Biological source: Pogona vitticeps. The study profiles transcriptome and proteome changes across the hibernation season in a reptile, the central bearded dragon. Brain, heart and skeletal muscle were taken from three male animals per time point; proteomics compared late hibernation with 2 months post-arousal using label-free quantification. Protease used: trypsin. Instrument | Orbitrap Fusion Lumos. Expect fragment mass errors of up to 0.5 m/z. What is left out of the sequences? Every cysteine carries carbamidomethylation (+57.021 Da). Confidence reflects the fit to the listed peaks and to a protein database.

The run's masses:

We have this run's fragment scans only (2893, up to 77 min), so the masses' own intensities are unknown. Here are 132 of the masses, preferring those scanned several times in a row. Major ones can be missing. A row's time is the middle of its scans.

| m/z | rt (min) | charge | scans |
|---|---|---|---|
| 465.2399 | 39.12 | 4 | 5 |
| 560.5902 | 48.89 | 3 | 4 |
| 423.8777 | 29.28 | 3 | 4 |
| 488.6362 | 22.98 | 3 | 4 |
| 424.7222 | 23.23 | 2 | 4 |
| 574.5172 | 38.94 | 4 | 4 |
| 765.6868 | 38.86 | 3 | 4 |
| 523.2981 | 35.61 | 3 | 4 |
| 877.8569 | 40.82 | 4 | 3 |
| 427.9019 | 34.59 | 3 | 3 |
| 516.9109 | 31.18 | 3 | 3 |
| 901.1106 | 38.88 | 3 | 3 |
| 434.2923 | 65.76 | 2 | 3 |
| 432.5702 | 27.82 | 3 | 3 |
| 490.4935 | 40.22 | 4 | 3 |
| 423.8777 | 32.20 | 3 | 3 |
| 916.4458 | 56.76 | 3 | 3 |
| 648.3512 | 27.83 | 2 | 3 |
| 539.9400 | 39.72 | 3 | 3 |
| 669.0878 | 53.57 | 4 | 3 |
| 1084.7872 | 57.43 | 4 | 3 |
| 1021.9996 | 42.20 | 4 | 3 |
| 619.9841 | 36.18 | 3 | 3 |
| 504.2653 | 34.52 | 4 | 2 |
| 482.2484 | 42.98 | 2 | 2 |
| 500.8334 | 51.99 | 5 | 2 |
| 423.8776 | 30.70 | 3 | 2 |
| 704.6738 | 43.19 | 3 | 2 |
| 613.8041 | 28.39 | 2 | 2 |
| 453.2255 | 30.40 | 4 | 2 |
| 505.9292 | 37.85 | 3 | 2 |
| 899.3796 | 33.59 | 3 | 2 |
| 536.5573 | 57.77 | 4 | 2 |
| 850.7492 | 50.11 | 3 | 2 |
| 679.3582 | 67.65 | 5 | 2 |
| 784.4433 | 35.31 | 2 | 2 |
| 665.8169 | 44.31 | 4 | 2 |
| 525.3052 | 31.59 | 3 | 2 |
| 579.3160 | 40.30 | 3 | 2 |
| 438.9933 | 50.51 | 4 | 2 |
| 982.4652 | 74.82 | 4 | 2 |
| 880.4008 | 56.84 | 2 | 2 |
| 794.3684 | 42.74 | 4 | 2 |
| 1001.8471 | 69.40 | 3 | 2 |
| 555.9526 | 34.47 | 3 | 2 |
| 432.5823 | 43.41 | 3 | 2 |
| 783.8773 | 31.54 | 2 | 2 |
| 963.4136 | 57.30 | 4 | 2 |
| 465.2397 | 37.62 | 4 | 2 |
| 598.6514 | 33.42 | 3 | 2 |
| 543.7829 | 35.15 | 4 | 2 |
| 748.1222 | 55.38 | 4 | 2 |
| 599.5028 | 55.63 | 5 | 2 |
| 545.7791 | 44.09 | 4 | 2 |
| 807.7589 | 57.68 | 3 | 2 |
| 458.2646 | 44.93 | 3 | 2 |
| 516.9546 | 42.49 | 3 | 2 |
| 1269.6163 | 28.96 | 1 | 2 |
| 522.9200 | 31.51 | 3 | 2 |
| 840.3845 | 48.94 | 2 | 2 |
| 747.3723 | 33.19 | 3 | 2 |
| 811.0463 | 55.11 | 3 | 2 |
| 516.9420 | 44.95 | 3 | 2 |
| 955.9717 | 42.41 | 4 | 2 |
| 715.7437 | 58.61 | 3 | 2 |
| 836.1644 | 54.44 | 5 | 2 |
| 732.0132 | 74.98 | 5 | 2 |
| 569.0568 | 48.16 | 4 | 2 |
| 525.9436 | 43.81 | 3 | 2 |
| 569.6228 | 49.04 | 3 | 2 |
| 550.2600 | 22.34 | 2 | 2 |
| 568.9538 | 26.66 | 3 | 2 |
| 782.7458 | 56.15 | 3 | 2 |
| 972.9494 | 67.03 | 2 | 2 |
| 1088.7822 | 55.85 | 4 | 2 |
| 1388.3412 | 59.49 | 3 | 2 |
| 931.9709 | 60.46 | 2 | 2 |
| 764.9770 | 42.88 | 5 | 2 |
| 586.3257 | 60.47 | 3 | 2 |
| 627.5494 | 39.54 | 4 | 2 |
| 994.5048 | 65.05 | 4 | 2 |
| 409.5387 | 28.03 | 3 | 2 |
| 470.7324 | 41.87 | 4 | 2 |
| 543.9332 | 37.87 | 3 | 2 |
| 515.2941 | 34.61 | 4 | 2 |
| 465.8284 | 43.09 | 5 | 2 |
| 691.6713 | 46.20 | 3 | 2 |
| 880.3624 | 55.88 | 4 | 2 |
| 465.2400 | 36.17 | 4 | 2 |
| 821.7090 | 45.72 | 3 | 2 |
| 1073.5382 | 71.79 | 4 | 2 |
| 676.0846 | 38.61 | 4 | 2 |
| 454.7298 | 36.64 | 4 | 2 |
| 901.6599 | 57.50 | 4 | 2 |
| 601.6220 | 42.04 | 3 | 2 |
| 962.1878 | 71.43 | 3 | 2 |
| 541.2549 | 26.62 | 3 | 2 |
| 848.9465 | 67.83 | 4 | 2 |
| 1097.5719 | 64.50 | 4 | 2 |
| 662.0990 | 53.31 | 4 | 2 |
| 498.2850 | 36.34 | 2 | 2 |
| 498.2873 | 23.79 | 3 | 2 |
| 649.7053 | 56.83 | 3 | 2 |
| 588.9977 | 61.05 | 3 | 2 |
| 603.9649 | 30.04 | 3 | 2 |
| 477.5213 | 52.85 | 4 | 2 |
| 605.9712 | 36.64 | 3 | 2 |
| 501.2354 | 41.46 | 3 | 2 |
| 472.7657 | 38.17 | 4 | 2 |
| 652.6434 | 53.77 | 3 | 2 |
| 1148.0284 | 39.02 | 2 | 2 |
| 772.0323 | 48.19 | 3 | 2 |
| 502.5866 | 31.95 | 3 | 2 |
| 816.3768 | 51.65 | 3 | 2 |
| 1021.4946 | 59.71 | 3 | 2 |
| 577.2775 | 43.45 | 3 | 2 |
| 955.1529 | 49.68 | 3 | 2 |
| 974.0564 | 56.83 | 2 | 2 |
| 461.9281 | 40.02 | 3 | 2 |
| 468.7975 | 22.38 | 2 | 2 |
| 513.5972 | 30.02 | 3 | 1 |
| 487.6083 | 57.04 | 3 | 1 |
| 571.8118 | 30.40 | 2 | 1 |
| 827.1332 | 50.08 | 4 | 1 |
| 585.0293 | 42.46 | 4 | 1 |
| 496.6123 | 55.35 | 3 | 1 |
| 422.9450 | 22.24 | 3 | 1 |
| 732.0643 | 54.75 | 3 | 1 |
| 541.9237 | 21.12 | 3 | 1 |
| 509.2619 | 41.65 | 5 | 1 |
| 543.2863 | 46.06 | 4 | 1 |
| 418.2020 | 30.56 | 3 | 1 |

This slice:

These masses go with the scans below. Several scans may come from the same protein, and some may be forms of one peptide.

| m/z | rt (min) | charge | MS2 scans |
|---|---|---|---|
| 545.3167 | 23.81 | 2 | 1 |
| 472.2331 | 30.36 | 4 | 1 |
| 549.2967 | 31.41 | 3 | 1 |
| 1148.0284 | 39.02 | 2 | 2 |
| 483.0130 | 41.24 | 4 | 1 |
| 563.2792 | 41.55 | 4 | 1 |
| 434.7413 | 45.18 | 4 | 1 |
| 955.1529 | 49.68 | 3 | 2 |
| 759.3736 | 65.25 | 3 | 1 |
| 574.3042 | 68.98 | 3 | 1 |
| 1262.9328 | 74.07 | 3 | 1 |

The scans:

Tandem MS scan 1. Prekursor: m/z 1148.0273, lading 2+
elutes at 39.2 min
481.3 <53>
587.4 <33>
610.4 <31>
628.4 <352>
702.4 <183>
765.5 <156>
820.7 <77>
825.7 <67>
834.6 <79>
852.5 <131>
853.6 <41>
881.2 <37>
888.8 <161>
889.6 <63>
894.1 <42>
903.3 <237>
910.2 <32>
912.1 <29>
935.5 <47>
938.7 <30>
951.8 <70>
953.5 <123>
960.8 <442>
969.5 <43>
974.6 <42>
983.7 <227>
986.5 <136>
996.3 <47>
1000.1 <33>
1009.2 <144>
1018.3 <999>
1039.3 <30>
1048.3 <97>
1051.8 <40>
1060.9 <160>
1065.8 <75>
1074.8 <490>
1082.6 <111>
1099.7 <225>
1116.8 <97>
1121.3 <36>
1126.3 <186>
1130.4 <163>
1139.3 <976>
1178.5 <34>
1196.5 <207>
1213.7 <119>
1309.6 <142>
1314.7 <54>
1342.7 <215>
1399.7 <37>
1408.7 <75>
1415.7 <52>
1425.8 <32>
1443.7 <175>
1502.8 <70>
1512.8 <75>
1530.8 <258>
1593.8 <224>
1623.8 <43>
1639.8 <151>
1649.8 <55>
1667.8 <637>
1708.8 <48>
Possible peptides:
1. TVETRDGQVINETSHHDDLE, probability 0.99
From: Vimentin (VIM, A0A6J0UNM8)
Peak annotations:
481.3 <53> (?)
587.4 <33> (b(5))
610.4 <31> (y(5)-H2O)
628.4 <352> (y(5))
702.4 <183> (b(6))
765.5 <156> (y(6))
820.7 <77> (?)
825.7 <67> (?)
834.6 <79> (?)
852.5 <131> (y(7))
853.6 <41> (y(7) 13C)
881.2 <37> (?)
888.8 <161> (?)
889.6 <63> (?)
894.1 <42> (?)
903.3 <237> (?)
910.2 <32> (?)
912.1 <29> (?)
935.5 <47> (y(8)-H2O)
938.7 <30> (?)
951.8 <70> (?)
953.5 <123> (y(8))
960.8 <442> (b(17)^2+)
969.5 <43> (b(9)-NH3)
974.6 <42> (?)
983.7 <227> (y(17)^2+)
986.5 <136> (b(9))
996.3 <47> (?)
1000.1 <33> (?)
1009.2 <144> (?)
1018.3 <999> (b(18)^2+)
1039.3 <30> (?)
1048.3 <97> (y(18)^2+)
1051.8 <40> (?)
1060.9 <160> (?)
1065.8 <75> (?)
1074.8 <490> (b(19)^2+)
1082.6 <111> (y(9) or b(10)-NH3)
1099.7 <225> (b(10))
1116.8 <97> (?)
1121.3 <36> (?)
1126.3 <186> (?)
1130.4 <163> (?)
1139.3 <976> (p-H2O^2+)
1178.5 <34> (y(10)-H2O)
1196.5 <207> (y(10))
1213.7 <119> (b(11))
1309.6 <142> (y(11))
1314.7 <54> (a(12))
1342.7 <215> (b(12))
1399.7 <37> (?)
1408.7 <75> (y(12))
1415.7 <52> (a(13))
1425.8 <32> (b(13)-H2O)
1443.7 <175> (b(13))
1502.8 <70> (a(14))
1512.8 <75> (b(14)-H2O)
1530.8 <258> (b(14))
1593.8 <224> (y(14))
1623.8 <43> (?)
1639.8 <151> (a(15))
1649.8 <55> (b(15)-H2O)
1667.8 <637> (b(15))
1708.8 <48> (y(15))

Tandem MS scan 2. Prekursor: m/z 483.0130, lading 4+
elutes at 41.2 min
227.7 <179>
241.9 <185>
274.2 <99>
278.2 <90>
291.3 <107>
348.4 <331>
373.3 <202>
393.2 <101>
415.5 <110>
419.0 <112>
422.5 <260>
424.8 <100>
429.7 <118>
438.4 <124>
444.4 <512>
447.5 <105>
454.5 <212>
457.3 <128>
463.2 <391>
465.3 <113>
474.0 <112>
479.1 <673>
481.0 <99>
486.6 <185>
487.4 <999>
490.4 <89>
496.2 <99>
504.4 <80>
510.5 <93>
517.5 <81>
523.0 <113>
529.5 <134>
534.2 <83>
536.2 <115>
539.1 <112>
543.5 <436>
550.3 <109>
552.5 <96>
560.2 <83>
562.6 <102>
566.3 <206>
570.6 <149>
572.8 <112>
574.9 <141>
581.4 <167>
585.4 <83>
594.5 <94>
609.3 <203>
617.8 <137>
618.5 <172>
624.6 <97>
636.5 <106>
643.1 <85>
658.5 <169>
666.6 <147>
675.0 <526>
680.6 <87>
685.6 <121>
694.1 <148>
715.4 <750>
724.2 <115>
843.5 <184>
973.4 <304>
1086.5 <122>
Possible peptides:
1. SRTHVNYDIKGDVAVVR, probability 0.99
From: enoyl-CoA hydratase (LOC110090547, A0A6J0VAI3)
Peak annotations:
227.7 <179> (?)
241.9 <185> (b(4)^2+)
274.2 <99> (y(2))
278.2 <90> (?)
291.3 <107> (b(5)^2+)
348.4 <331> (b(6)^2+)
373.3 <202> (y(3))
393.2 <101> (?)
415.5 <110> (?)
419.0 <112> (?)
422.5 <260> (y(8)^2+)
424.8 <100> (?)
429.7 <118> (?)
438.4 <124> (?)
444.4 <512> (y(4))
447.5 <105> (?)
454.5 <212> (?)
457.3 <128> (?)
463.2 <391> (b(12)^3+)
465.3 <113> (b(4)-NH3)
474.0 <112> (?)
479.1 <673> (y(9)^2+)
481.0 <99> (?)
486.6 <185> (?)
487.4 <999> (b(8)^2+)
490.4 <89> (?)
496.2 <99> (?)
504.4 <80> (?)
510.5 <93> (?)
517.5 <81> (?)
523.0 <113> (?)
529.5 <134> (?)
534.2 <83> (?)
536.2 <115> (?)
539.1 <112> (?)
543.5 <436> (y(5))
550.3 <109> (?)
552.5 <96> (?)
560.2 <83> (?)
562.6 <102> (?)
566.3 <206> (?)
570.6 <149> (?)
572.8 <112> (?)
574.9 <141> (?)
581.4 <167> (b(5))
585.4 <83> (?)
594.5 <94> (?)
609.3 <203> (?)
617.8 <137> (?)
618.5 <172> (?)
624.6 <97> (?)
636.5 <106> (b(11)^2+)
643.1 <85> (?)
658.5 <169> (y(6))
666.6 <147> (?)
675.0 <526> (y(12)^2+)
680.6 <87> (?)
685.6 <121> (?)
694.1 <148> (b(12)^2+)
715.4 <750> (y(7))
724.2 <115> (?)
843.5 <184> (y(8) or y(15)^2+)
973.4 <304> (b(8))
1086.5 <122> (b(9))

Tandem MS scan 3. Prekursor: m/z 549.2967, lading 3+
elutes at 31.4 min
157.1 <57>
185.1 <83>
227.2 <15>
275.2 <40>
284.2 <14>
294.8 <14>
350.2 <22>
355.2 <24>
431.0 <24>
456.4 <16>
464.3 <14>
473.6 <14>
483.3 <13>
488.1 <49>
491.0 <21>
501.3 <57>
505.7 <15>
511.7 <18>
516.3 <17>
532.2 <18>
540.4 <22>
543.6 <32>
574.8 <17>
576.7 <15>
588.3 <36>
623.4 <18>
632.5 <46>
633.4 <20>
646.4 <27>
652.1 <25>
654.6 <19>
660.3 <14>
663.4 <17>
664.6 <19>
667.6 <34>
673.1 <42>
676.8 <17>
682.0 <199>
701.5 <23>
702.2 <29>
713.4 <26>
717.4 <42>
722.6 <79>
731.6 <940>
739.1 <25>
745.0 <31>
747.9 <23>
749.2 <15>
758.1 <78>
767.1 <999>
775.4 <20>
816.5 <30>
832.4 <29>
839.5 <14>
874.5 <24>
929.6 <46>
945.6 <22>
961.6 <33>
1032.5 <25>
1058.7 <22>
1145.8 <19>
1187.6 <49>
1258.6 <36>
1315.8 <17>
Possible peptides:
1. IAVVRSSTDESPEKK, probability 0.99
From: Exopolyphosphatase PRUNE1 isoform X1 (PRUNE1, A0A6J0U664)
Peak annotations:
157.1 <57> (a(2))
185.1 <83> (b(2))
227.2 <15> (?)
275.2 <40> (y(2))
284.2 <14> (b(3))
294.8 <14> (?)
350.2 <22> (?)
355.2 <24> (?)
431.0 <24> (?)
456.4 <16> (?)
464.3 <14> (?)
473.6 <14> (?)
483.3 <13> (?)
488.1 <49> (?)
491.0 <21> (?)
501.3 <57> (y(4))
505.7 <15> (?)
511.7 <18> (?)
516.3 <17> (?)
532.2 <18> (?)
540.4 <22> (?)
543.6 <32> (?)
574.8 <17> (?)
576.7 <15> (?)
588.3 <36> (y(5))
623.4 <18> (?)
632.5 <46> (y(11)^2+)
633.4 <20> (?)
646.4 <27> (?)
652.1 <25> (?)
654.6 <19> (?)
660.3 <14> (?)
663.4 <17> (?)
664.6 <19> (?)
667.6 <34> (?)
673.1 <42> (?)
676.8 <17> (?)
682.0 <199> (y(12)^2+)
701.5 <23> (?)
702.2 <29> (?)
713.4 <26> (b(7))
717.4 <42> (y(6))
722.6 <79> (?)
731.6 <940> (y(13)^2+)
739.1 <25> (?)
745.0 <31> (?)
747.9 <23> (?)
749.2 <15> (?)
758.1 <78> (y(14)-H2O^2+)
767.1 <999> (y(14)^2+)
775.4 <20> (?)
816.5 <30> (?)
832.4 <29> (y(7))
839.5 <14> (?)
874.5 <24> (?)
929.6 <46> (b(9))
945.6 <22> (?)
961.6 <33> (?)
1032.5 <25> (?)
1058.7 <22> (b(10))
1145.8 <19> (?)
1187.6 <49> (?)
1258.6 <36> (?)
1315.8 <17> (?)

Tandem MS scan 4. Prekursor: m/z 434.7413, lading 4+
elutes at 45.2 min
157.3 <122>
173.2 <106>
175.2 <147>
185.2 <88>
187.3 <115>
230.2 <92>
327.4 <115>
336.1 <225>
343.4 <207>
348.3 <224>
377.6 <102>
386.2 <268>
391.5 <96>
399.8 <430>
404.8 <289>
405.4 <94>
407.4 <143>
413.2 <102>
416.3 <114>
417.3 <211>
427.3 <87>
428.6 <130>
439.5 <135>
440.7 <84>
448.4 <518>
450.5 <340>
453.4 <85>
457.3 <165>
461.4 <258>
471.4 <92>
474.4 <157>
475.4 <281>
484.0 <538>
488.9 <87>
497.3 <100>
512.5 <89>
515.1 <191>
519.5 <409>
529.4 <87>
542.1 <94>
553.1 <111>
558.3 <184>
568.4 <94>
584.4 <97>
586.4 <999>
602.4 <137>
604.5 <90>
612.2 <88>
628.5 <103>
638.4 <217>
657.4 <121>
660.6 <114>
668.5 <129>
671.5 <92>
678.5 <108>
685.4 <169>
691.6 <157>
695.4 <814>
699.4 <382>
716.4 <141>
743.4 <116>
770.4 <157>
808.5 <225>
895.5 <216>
Possible peptides:
1. GARATELAASLGYTKAR, probability 0.99
From: Thiosulfate:glutathione sulfurtransferase (TSTD1, A0ABM5F3E9)
Peak annotations:
157.3 <122> (?)
173.2 <106> (?)
175.2 <147> (y(1))
185.2 <88> (?)
187.3 <115> (?)
230.2 <92> (?)
327.4 <115> (?)
336.1 <225> (?)
343.4 <207> (?)
348.3 <224> (?)
377.6 <102> (?)
386.2 <268> (?)
391.5 <96> (?)
399.8 <430> (?)
404.8 <289> (y(7)^2+)
405.4 <94> (?)
407.4 <143> (?)
413.2 <102> (?)
416.3 <114> (?)
417.3 <211> (?)
427.3 <87> (?)
428.6 <130> (?)
439.5 <135> (?)
440.7 <84> (?)
448.4 <518> (y(8)^2+)
450.5 <340> (?)
453.4 <85> (?)
457.3 <165> (b(5))
461.4 <258> (?)
471.4 <92> (?)
474.4 <157> (?)
475.4 <281> (y(4))
484.0 <538> (y(9)^2+)
488.9 <87> (?)
497.3 <100> (?)
512.5 <89> (?)
515.1 <191> (?)
519.5 <409> (y(10)^2+)
529.4 <87> (?)
542.1 <94> (?)
553.1 <111> (?)
558.3 <184> (a(6))
568.4 <94> (b(6)-H2O)
584.4 <97> (?)
586.4 <999> (b(6))
602.4 <137> (?)
604.5 <90> (?)
612.2 <88> (?)
628.5 <103> (?)
638.4 <217> (y(5))
657.4 <121> (?)
660.6 <114> (?)
668.5 <129> (?)
671.5 <92> (?)
678.5 <108> (?)
685.4 <169> (?)
691.6 <157> (?)
695.4 <814> (y(6))
699.4 <382> (b(7))
716.4 <141> (?)
743.4 <116> (?)
770.4 <157> (b(8))
808.5 <225> (y(7))
895.5 <216> (y(8))

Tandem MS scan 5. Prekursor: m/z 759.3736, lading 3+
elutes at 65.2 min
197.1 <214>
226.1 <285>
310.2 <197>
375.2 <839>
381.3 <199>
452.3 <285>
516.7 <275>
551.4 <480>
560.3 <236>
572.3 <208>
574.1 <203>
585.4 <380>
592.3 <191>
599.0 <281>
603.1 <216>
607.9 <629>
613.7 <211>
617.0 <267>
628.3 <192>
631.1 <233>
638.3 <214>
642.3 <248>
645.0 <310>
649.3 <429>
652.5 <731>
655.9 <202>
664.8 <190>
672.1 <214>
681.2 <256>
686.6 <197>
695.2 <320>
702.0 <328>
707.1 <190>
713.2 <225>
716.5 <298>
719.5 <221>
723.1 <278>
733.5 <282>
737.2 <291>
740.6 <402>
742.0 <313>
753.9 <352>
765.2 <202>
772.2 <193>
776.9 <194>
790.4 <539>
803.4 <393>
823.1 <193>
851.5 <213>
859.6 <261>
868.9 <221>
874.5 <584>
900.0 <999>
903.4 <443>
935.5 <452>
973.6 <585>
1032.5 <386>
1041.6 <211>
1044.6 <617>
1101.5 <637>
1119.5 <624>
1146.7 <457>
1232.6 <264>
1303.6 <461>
Possible peptides:
1. RGTDECAIESIAVASMPIPKM, probability 0.99
From: Dipeptidyl peptidase 1 (CTSC, A0A6J0SI00)
Peak annotations:
197.1 <214> (b(2)-NH3)
226.1 <285> (?)
310.2 <197> (?)
375.2 <839> (y(3))
381.3 <199> (?)
452.3 <285> (b(8)^2+)
516.7 <275> (b(9)^2+)
551.4 <480> (b(10)-H2O^2+)
560.3 <236> (b(10)^2+)
572.3 <208> (?)
574.1 <203> (?)
585.4 <380> (y(5))
592.3 <191> (?)
599.0 <281> (?)
603.1 <216> (?)
607.9 <629> (b(11)-H2O^2+)
613.7 <211> (?)
617.0 <267> (b(11)^2+)
628.3 <192> (?)
631.1 <233> (?)
638.3 <214> (?)
642.3 <248> (?)
645.0 <310> (?)
649.3 <429> (?)
652.5 <731> (b(12)^2+)
655.9 <202> (?)
664.8 <190> (?)
672.1 <214> (?)
681.2 <256> (?)
686.6 <197> (?)
695.2 <320> (?)
702.0 <328> (b(13)^2+)
707.1 <190> (?)
713.2 <225> (?)
716.5 <298> (y(6))
719.5 <221> (?)
723.1 <278> (?)
733.5 <282> (?)
737.2 <291> (?)
740.6 <402> (?)
742.0 <313> (?)
753.9 <352> (?)
765.2 <202> (?)
772.2 <193> (?)
776.9 <194> (?)
790.4 <539> (b(7))
803.4 <393> (y(7))
823.1 <193> (?)
851.5 <213> (?)
859.6 <261> (y(16)^2+)
868.9 <221> (?)
874.5 <584> (y(8))
900.0 <999> (?)
903.4 <443> (b(8))
935.5 <452> (?)
973.6 <585> (y(9))
1032.5 <386> (b(9))
1041.6 <211> (?)
1044.6 <617> (y(10))
1101.5 <637> (?)
1119.5 <624> (b(10))
1146.7 <457> (?)
1232.6 <264> (b(11))
1303.6 <461> (b(12))

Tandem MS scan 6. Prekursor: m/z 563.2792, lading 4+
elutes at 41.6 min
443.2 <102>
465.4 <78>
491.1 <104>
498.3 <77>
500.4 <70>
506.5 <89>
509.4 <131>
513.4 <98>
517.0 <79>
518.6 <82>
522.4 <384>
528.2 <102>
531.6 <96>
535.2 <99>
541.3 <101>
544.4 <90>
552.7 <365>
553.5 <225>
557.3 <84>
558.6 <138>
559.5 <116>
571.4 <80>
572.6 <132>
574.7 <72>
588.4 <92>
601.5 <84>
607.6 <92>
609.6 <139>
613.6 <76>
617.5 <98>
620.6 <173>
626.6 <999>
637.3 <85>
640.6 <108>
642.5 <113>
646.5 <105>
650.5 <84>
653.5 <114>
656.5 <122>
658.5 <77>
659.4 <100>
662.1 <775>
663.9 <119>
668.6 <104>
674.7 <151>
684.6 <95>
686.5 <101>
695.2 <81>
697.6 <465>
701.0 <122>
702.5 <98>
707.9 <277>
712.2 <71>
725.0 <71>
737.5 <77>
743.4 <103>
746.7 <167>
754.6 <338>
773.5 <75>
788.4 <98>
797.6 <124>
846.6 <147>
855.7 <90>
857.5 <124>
Possible peptides:
1. NKVAQDSNAAFSNLSENRER, probability 0.99
From: Myopalladin isoform X1 (MYPN, A0ABM5G0V9)
Peak annotations:
443.2 <102> (?)
465.4 <78> (?)
491.1 <104> (?)
498.3 <77> (?)
500.4 <70> (b(10)^2+)
506.5 <89> (?)
509.4 <131> (?)
513.4 <98> (?)
517.0 <79> (?)
518.6 <82> (?)
522.4 <384> (?)
528.2 <102> (?)
531.6 <96> (?)
535.2 <99> (?)
541.3 <101> (b(5))
544.4 <90> (?)
552.7 <365> (y(9)^2+)
553.5 <225> (?)
557.3 <84> (?)
558.6 <138> (?)
559.5 <116> (?)
571.4 <80> (?)
572.6 <132> (?)
574.7 <72> (?)
588.4 <92> (?)
601.5 <84> (?)
607.6 <92> (?)
609.6 <139> (?)
613.6 <76> (?)
617.5 <98> (b(12)^2+ or y(10)-H2O^2+)
620.6 <173> (?)
626.6 <999> (y(10)^2+)
637.3 <85> (?)
640.6 <108> (?)
642.5 <113> (?)
646.5 <105> (?)
650.5 <84> (?)
653.5 <114> (?)
656.5 <122> (b(6))
658.5 <77> (?)
659.4 <100> (?)
662.1 <775> (y(11)^2+)
663.9 <119> (?)
668.6 <104> (?)
674.7 <151> (?)
684.6 <95> (?)
686.5 <101> (?)
695.2 <81> (?)
697.6 <465> (y(12)^2+)
701.0 <122> (?)
702.5 <98> (?)
707.9 <277> (?)
712.2 <71> (?)
725.0 <71> (?)
737.5 <77> (?)
743.4 <103> (b(7))
746.7 <167> (?)
754.6 <338> (y(13)^2+)
773.5 <75> (?)
788.4 <98> (?)
797.6 <124> (?)
846.6 <147> (?)
855.7 <90> (y(15)^2+)
857.5 <124> (b(8))

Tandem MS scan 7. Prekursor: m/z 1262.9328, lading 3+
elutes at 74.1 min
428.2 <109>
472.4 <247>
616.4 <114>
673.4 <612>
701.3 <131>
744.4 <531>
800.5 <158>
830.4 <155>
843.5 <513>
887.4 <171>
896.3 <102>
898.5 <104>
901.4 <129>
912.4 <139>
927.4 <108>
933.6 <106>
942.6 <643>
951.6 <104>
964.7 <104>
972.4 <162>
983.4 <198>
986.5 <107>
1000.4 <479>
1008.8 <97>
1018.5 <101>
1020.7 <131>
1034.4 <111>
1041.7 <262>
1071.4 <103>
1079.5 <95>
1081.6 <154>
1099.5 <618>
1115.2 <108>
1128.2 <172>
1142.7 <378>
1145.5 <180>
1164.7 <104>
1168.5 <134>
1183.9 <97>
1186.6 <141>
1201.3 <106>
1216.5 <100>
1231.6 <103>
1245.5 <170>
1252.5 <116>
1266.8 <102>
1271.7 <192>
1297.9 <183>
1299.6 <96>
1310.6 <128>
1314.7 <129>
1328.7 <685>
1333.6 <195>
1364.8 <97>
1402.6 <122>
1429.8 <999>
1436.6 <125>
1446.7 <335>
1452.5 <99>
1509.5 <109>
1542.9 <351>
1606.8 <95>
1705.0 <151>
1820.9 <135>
Possible peptides:
1. IGEPSDCAGIVSFLCSSDADYITGETVVVAGGSPSRL, probability 0.99
From: Dehydrogenase/reductase SDR family member 4-like isoform X1 (LOC110087810, A0ABM5EJ52)
Peak annotations:
428.2 <109> (?)
472.4 <247> (y(4))
616.4 <114> (y(6))
673.4 <612> (y(7))
701.3 <131> (?)
744.4 <531> (y(8))
800.5 <158> (?)
830.4 <155> (b(8))
843.5 <513> (y(9))
887.4 <171> (b(9))
896.3 <102> (?)
898.5 <104> (?)
901.4 <129> (?)
912.4 <139> (?)
927.4 <108> (?)
933.6 <106> (?)
942.6 <643> (y(10))
951.6 <104> (?)
964.7 <104> (?)
972.4 <162> (?)
983.4 <198> (?)
986.5 <107> (?)
1000.4 <479> (b(10))
1008.8 <97> (?)
1018.5 <101> (?)
1020.7 <131> (?)
1034.4 <111> (?)
1041.7 <262> (y(11))
1071.4 <103> (?)
1079.5 <95> (?)
1081.6 <154> (b(11)-H2O)
1099.5 <618> (b(11))
1115.2 <108> (?)
1128.2 <172> (?)
1142.7 <378> (y(12))
1145.5 <180> (?)
1164.7 <104> (?)
1168.5 <134> (b(12)-H2O)
1183.9 <97> (?)
1186.6 <141> (b(12))
1201.3 <106> (?)
1216.5 <100> (?)
1231.6 <103> (?)
1245.5 <170> (?)
1252.5 <116> (?)
1266.8 <102> (?)
1271.7 <192> (y(13))
1297.9 <183> (?)
1299.6 <96> (?)
1310.6 <128> (y(14)-H2O)
1314.7 <129> (?)
1328.7 <685> (y(14))
1333.6 <195> (b(13))
1364.8 <97> (b(26)-H2O^2+)
1402.6 <122> (?)
1429.8 <999> (y(15))
1436.6 <125> (?)
1446.7 <335> (b(14))
1452.5 <99> (?)
1509.5 <109> (?)
1542.9 <351> (y(16))
1606.8 <95> (b(15))
1705.0 <151> (?)
1820.9 <135> (y(18))

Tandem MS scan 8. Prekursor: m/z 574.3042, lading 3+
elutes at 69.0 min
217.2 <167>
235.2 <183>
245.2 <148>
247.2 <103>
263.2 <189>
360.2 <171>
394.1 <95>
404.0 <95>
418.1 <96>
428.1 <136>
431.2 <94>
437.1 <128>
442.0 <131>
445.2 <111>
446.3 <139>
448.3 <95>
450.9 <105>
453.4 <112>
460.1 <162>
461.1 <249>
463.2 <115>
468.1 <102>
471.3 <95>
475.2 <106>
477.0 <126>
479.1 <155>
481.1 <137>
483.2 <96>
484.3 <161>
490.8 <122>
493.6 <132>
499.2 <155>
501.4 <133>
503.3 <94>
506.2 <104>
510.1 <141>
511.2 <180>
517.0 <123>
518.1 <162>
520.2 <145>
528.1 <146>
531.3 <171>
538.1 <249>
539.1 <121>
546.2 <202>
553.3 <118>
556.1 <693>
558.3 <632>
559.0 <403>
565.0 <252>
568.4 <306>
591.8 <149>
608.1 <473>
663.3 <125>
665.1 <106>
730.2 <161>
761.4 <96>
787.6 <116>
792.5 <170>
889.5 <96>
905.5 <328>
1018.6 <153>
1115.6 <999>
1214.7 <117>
Possible peptides:
1. FDMIVPILEKMQEK, probability 0.99
From: Scaffold protein ILK (ILK, A0ABM5FVG8)
Peak annotations:
217.2 <167> (?)
235.2 <183> (a(2))
245.2 <148> (b(2)-H2O)
247.2 <103> (?)
263.2 <189> (b(2))
360.2 <171> (?)
394.1 <95> (b(3))
404.0 <95> (?)
418.1 <96> (?)
428.1 <136> (?)
431.2 <94> (?)
437.1 <128> (?)
442.0 <131> (?)
445.2 <111> (?)
446.3 <139> (?)
448.3 <95> (?)
450.9 <105> (?)
453.4 <112> (y(7)^2+)
460.1 <162> (?)
461.1 <249> (?)
463.2 <115> (?)
468.1 <102> (?)
471.3 <95> (?)
475.2 <106> (?)
477.0 <126> (?)
479.1 <155> (?)
481.1 <137> (?)
483.2 <96> (?)
484.3 <161> (?)
490.8 <122> (?)
493.6 <132> (?)
499.2 <155> (?)
501.4 <133> (?)
503.3 <94> (?)
506.2 <104> (?)
510.1 <141> (y(8)^2+)
511.2 <180> (?)
517.0 <123> (?)
518.1 <162> (?)
520.2 <145> (?)
528.1 <146> (?)
531.3 <171> (?)
538.1 <249> (?)
539.1 <121> (?)
546.2 <202> (?)
553.3 <118> (?)
556.1 <693> (?)
558.3 <632> (y(9)^2+)
559.0 <403> (?)
565.0 <252> (?)
568.4 <306> (p-H2O^3+)
591.8 <149> (?)
608.1 <473> (y(10)^2+)
663.3 <125> (y(5))
665.1 <106> (?)
730.2 <161> (y(12)^2+)
761.4 <96> (?)
787.6 <116> (y(13)^2+)
792.5 <170> (y(6))
889.5 <96> (?)
905.5 <328> (y(7))
1018.6 <153> (y(8))
1115.6 <999> (y(9))
1214.7 <117> (y(10))

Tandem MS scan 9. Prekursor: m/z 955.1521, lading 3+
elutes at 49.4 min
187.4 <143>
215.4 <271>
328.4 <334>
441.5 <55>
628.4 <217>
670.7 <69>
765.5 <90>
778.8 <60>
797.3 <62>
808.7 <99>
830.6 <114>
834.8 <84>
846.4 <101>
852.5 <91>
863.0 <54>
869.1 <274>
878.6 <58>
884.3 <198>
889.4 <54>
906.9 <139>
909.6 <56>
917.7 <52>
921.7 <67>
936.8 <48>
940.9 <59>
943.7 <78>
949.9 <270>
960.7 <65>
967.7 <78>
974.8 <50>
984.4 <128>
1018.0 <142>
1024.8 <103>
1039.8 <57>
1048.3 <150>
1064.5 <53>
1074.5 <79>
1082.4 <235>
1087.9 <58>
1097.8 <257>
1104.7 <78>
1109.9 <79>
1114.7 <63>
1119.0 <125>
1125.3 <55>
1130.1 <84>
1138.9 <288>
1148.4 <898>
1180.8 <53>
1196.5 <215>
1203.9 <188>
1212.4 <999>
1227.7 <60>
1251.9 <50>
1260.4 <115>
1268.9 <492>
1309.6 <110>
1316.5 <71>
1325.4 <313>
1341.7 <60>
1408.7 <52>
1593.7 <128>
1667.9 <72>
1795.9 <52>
Relative to scan 1, this peptide measures about 568.39 Da heavier. The peaks in common include that scan's y(5), y(6), y(7), y(10), y(11), y(12), y(14) and y(18)^2+. Shifted by that mass: that scan's b(10) to 1667.9 (b(15) here).
Possible peptides:
1. TLLIKTVETRDGQVINETSHHDDLE, probability 0.99
From: Vimentin (VIM, A0A6J0UNM8)
Peak annotations:
187.4 <143> (a(2))
215.4 <271> (b(2))
328.4 <334> (b(3))
441.5 <55> (b(4))
628.4 <217> (y(5))
670.7 <69> (b(6))
765.5 <90> (y(6))
778.8 <60> (?)
797.3 <62> (y(14)^2+)
808.7 <99> (y(21)^3+)
830.6 <114> (b(22)^3+)
834.8 <84> (b(15)^2+)
846.4 <101> (?)
852.5 <91> (y(7))
863.0 <54> (?)
869.1 <274> (?)
878.6 <58> (?)
884.3 <198> (?)
889.4 <54> (?)
906.9 <139> (?)
909.6 <56> (?)
917.7 <52> (?)
921.7 <67> (y(24)^3+)
936.8 <48> (?)
940.9 <59> (?)
943.7 <78> (?)
949.9 <270> (?)
960.7 <65> (?)
967.7 <78> (?)
974.8 <50> (?)
984.4 <128> (?)
1018.0 <142> (?)
1024.8 <103> (?)
1039.8 <57> (?)
1048.3 <150> (y(18)^2+)
1064.5 <53> (y(9)-H2O)
1074.5 <79> (?)
1082.4 <235> (y(9))
1087.9 <58> (?)
1097.8 <257> (y(19)^2+)
1104.7 <78> (?)
1109.9 <79> (b(20)-H2O^2+)
1114.7 <63> (?)
1119.0 <125> (b(20)^2+)
1125.3 <55> (?)
1130.1 <84> (?)
1138.9 <288> (b(10)-NH3 or y(20)-H2O^2+)
1148.4 <898> (y(20)^2+)
1180.8 <53> (?)
1196.5 <215> (y(10))
1203.9 <188> (?)
1212.4 <999> (y(21)^2+)
1227.7 <60> (?)
1251.9 <50> (?)
1260.4 <115> (?)
1268.9 <492> (y(22)^2+)
1309.6 <110> (y(11))
1316.5 <71> (?)
1325.4 <313> (y(23)^2+)
1341.7 <60> (?)
1408.7 <52> (y(12))
1593.7 <128> (y(14))
1667.9 <72> (b(15))
1795.9 <52> (?)

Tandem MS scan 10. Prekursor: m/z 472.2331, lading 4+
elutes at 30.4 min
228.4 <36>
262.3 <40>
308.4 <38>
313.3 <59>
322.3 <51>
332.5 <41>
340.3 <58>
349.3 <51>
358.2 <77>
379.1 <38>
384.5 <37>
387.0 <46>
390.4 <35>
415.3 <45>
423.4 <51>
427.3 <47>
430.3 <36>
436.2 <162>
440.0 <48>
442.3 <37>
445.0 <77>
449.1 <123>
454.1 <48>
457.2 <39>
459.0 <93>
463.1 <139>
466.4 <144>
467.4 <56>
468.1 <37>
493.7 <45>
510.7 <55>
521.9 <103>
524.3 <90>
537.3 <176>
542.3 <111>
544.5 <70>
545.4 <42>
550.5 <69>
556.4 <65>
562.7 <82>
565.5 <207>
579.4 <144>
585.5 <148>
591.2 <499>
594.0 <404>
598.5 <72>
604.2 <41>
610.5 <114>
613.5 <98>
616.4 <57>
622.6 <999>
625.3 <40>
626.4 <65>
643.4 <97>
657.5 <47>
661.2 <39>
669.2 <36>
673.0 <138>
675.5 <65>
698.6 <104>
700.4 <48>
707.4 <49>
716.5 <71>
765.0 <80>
Possible peptides:
1. GGSRPSTGGSSRYVTSSSR, probability 0.99
From: Vimentin (VIM, A0A6J0UNM8)
Peak annotations:
228.4 <36> (?)
262.3 <40> (y(2))
308.4 <38> (?)
313.3 <59> (?)
322.3 <51> (?)
332.5 <41> (?)
340.3 <58> (b(4)-H2O)
349.3 <51> (y(3))
358.2 <77> (b(4))
379.1 <38> (?)
384.5 <37> (?)
387.0 <46> (?)
390.4 <35> (?)
415.3 <45> (?)
423.4 <51> (?)
427.3 <47> (?)
430.3 <36> (?)
436.2 <162> (y(4))
440.0 <48> (?)
442.3 <37> (?)
445.0 <77> (?)
449.1 <123> (y(13)^3+)
454.1 <48> (?)
457.2 <39> (?)
459.0 <93> (?)
463.1 <139> (?)
466.4 <144> (b(11)^2+)
467.4 <56> (?)
468.1 <37> (?)
493.7 <45> (?)
510.7 <55> (?)
521.9 <103> (y(9)^2+)
524.3 <90> (b(6)-H2O)
537.3 <176> (y(5))
542.3 <111> (b(6))
544.5 <70> (?)
545.4 <42> (?)
550.5 <69> (?)
556.4 <65> (?)
562.7 <82> (y(16)^3+)
565.5 <207> (y(10)^2+)
579.4 <144> (?)
585.5 <148> (?)
591.2 <499> (y(17)^3+)
594.0 <404> (y(11)^2+)
598.5 <72> (?)
604.2 <41> (?)
610.5 <114> (y(18)^3+)
613.5 <98> (y(12)-H2O^2+)
616.4 <57> (?)
622.6 <999> (y(12)^2+)
625.3 <40> (?)
626.4 <65> (?)
643.4 <97> (b(7))
657.5 <47> (?)
661.2 <39> (?)
669.2 <36> (?)
673.0 <138> (y(13)^2+)
675.5 <65> (?)
698.6 <104> (?)
700.4 <48> (b(8))
707.4 <49> (?)
716.5 <71> (?)
765.0 <80> (y(15)^2+)

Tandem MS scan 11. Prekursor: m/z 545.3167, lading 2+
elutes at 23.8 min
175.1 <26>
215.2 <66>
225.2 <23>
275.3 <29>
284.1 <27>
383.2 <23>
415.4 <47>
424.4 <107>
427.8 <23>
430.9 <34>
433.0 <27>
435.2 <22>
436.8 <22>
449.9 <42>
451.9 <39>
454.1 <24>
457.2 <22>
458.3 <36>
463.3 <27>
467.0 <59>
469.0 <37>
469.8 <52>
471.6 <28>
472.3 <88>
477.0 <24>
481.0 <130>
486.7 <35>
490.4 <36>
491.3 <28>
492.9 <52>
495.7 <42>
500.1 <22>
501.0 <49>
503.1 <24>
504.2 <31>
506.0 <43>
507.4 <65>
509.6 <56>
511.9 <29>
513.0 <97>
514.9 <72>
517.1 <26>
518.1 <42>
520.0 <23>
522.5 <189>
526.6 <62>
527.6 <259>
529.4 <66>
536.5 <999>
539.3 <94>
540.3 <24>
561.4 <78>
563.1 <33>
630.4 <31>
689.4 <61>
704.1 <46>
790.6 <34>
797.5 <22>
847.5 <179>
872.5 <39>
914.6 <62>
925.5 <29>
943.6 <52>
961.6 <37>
Possible peptides:
1. ELGTKASKGAK, probability 0.99
From: High mobility group nucleosome-binding domain-containing protein 3 (HMGN3, A0A6J0URB8)
Peak annotations:
175.1 <26> (?)
215.2 <66> (a(2))
225.2 <23> (b(2)-H2O)
275.3 <29> (y(3))
284.1 <27> (?)
383.2 <23> (b(4)-H2O)
415.4 <47> (?)
424.4 <107> (y(9)^2+)
427.8 <23> (?)
430.9 <34> (?)
433.0 <27> (?)
435.2 <22> (?)
436.8 <22> (?)
449.9 <42> (?)
451.9 <39> (?)
454.1 <24> (?)
457.2 <22> (?)
458.3 <36> (?)
463.3 <27> (?)
467.0 <59> (?)
469.0 <37> (?)
469.8 <52> (?)
471.6 <28> (?)
472.3 <88> (y(5)-H2O or b(10)^2+)
477.0 <24> (?)
481.0 <130> (y(10)^2+)
486.7 <35> (?)
490.4 <36> (y(5))
491.3 <28> (?)
492.9 <52> (?)
495.7 <42> (?)
500.1 <22> (?)
501.0 <49> (?)
503.1 <24> (?)
504.2 <31> (?)
506.0 <43> (?)
507.4 <65> (?)
509.6 <56> (?)
511.9 <29> (?)
513.0 <97> (?)
514.9 <72> (?)
517.1 <26> (?)
518.1 <42> (?)
520.0 <23> (?)
522.5 <189> (?)
526.6 <62> (?)
527.6 <259> (?)
529.4 <66> (b(5))
536.5 <999> (p-H2O^2+)
539.3 <94> (?)
540.3 <24> (?)
561.4 <78> (y(6))
563.1 <33> (?)
630.4 <31> (?)
689.4 <61> (y(7))
704.1 <46> (?)
790.6 <34> (y(8))
797.5 <22> (b(8)-H2O)
847.5 <179> (y(9))
872.5 <39> (b(9))
914.6 <62> (?)
925.5 <29> (b(10)-H2O)
943.6 <52> (?)
961.6 <37> (?)

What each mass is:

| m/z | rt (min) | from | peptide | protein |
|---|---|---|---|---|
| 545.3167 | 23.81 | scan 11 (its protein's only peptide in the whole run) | ELGTKASKGAK | HMGN3 (rests on one peptide) |
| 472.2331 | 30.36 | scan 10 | GGSRPSTGGSSRYVTSSSR | VIM |
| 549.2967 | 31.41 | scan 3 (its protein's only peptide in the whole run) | IAVVRSSTDESPEKK | PRUNE1 (rests on one peptide) |
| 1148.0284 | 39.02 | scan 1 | TVETRDGQVINETSHHDDLE | VIM |
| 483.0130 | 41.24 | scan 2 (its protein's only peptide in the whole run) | SRTHVNYDIKGDVAVVR | enoyl-CoA hydratase (A0A6J0VAI3) (rests on one peptide) |
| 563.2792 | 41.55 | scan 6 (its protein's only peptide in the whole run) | NKVAQDSNAAFSNLSENRER | MYPN (rests on one peptide) |
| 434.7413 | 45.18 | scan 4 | GARATELAASLGYTKAR | TSTD1 |
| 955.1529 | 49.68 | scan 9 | TLLIKTVETRDGQVINETSHHDDLE | VIM |
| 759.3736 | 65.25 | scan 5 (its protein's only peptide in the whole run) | RGTDECAIESIAVASMPIPKM | CTSC (rests on one peptide) |
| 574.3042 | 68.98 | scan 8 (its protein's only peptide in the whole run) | FDMIVPILEKMQEK | ILK (rests on one peptide) |
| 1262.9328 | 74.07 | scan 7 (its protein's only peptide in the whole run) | IGEPSDCAGIVSFLCSSDADYITGETVVVAGGSPSRL | Dehydrogenase/reductase SDR family member 4-like isoform X1 (A0ABM5EJ52) (rests on one peptide) |

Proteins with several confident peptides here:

- Scans 1, 9 and 10: 3 peptides of Vimentin (VIM, A0A6J0UNM8). These scans cover residues 17-35 and 439-463 of its 463 residues.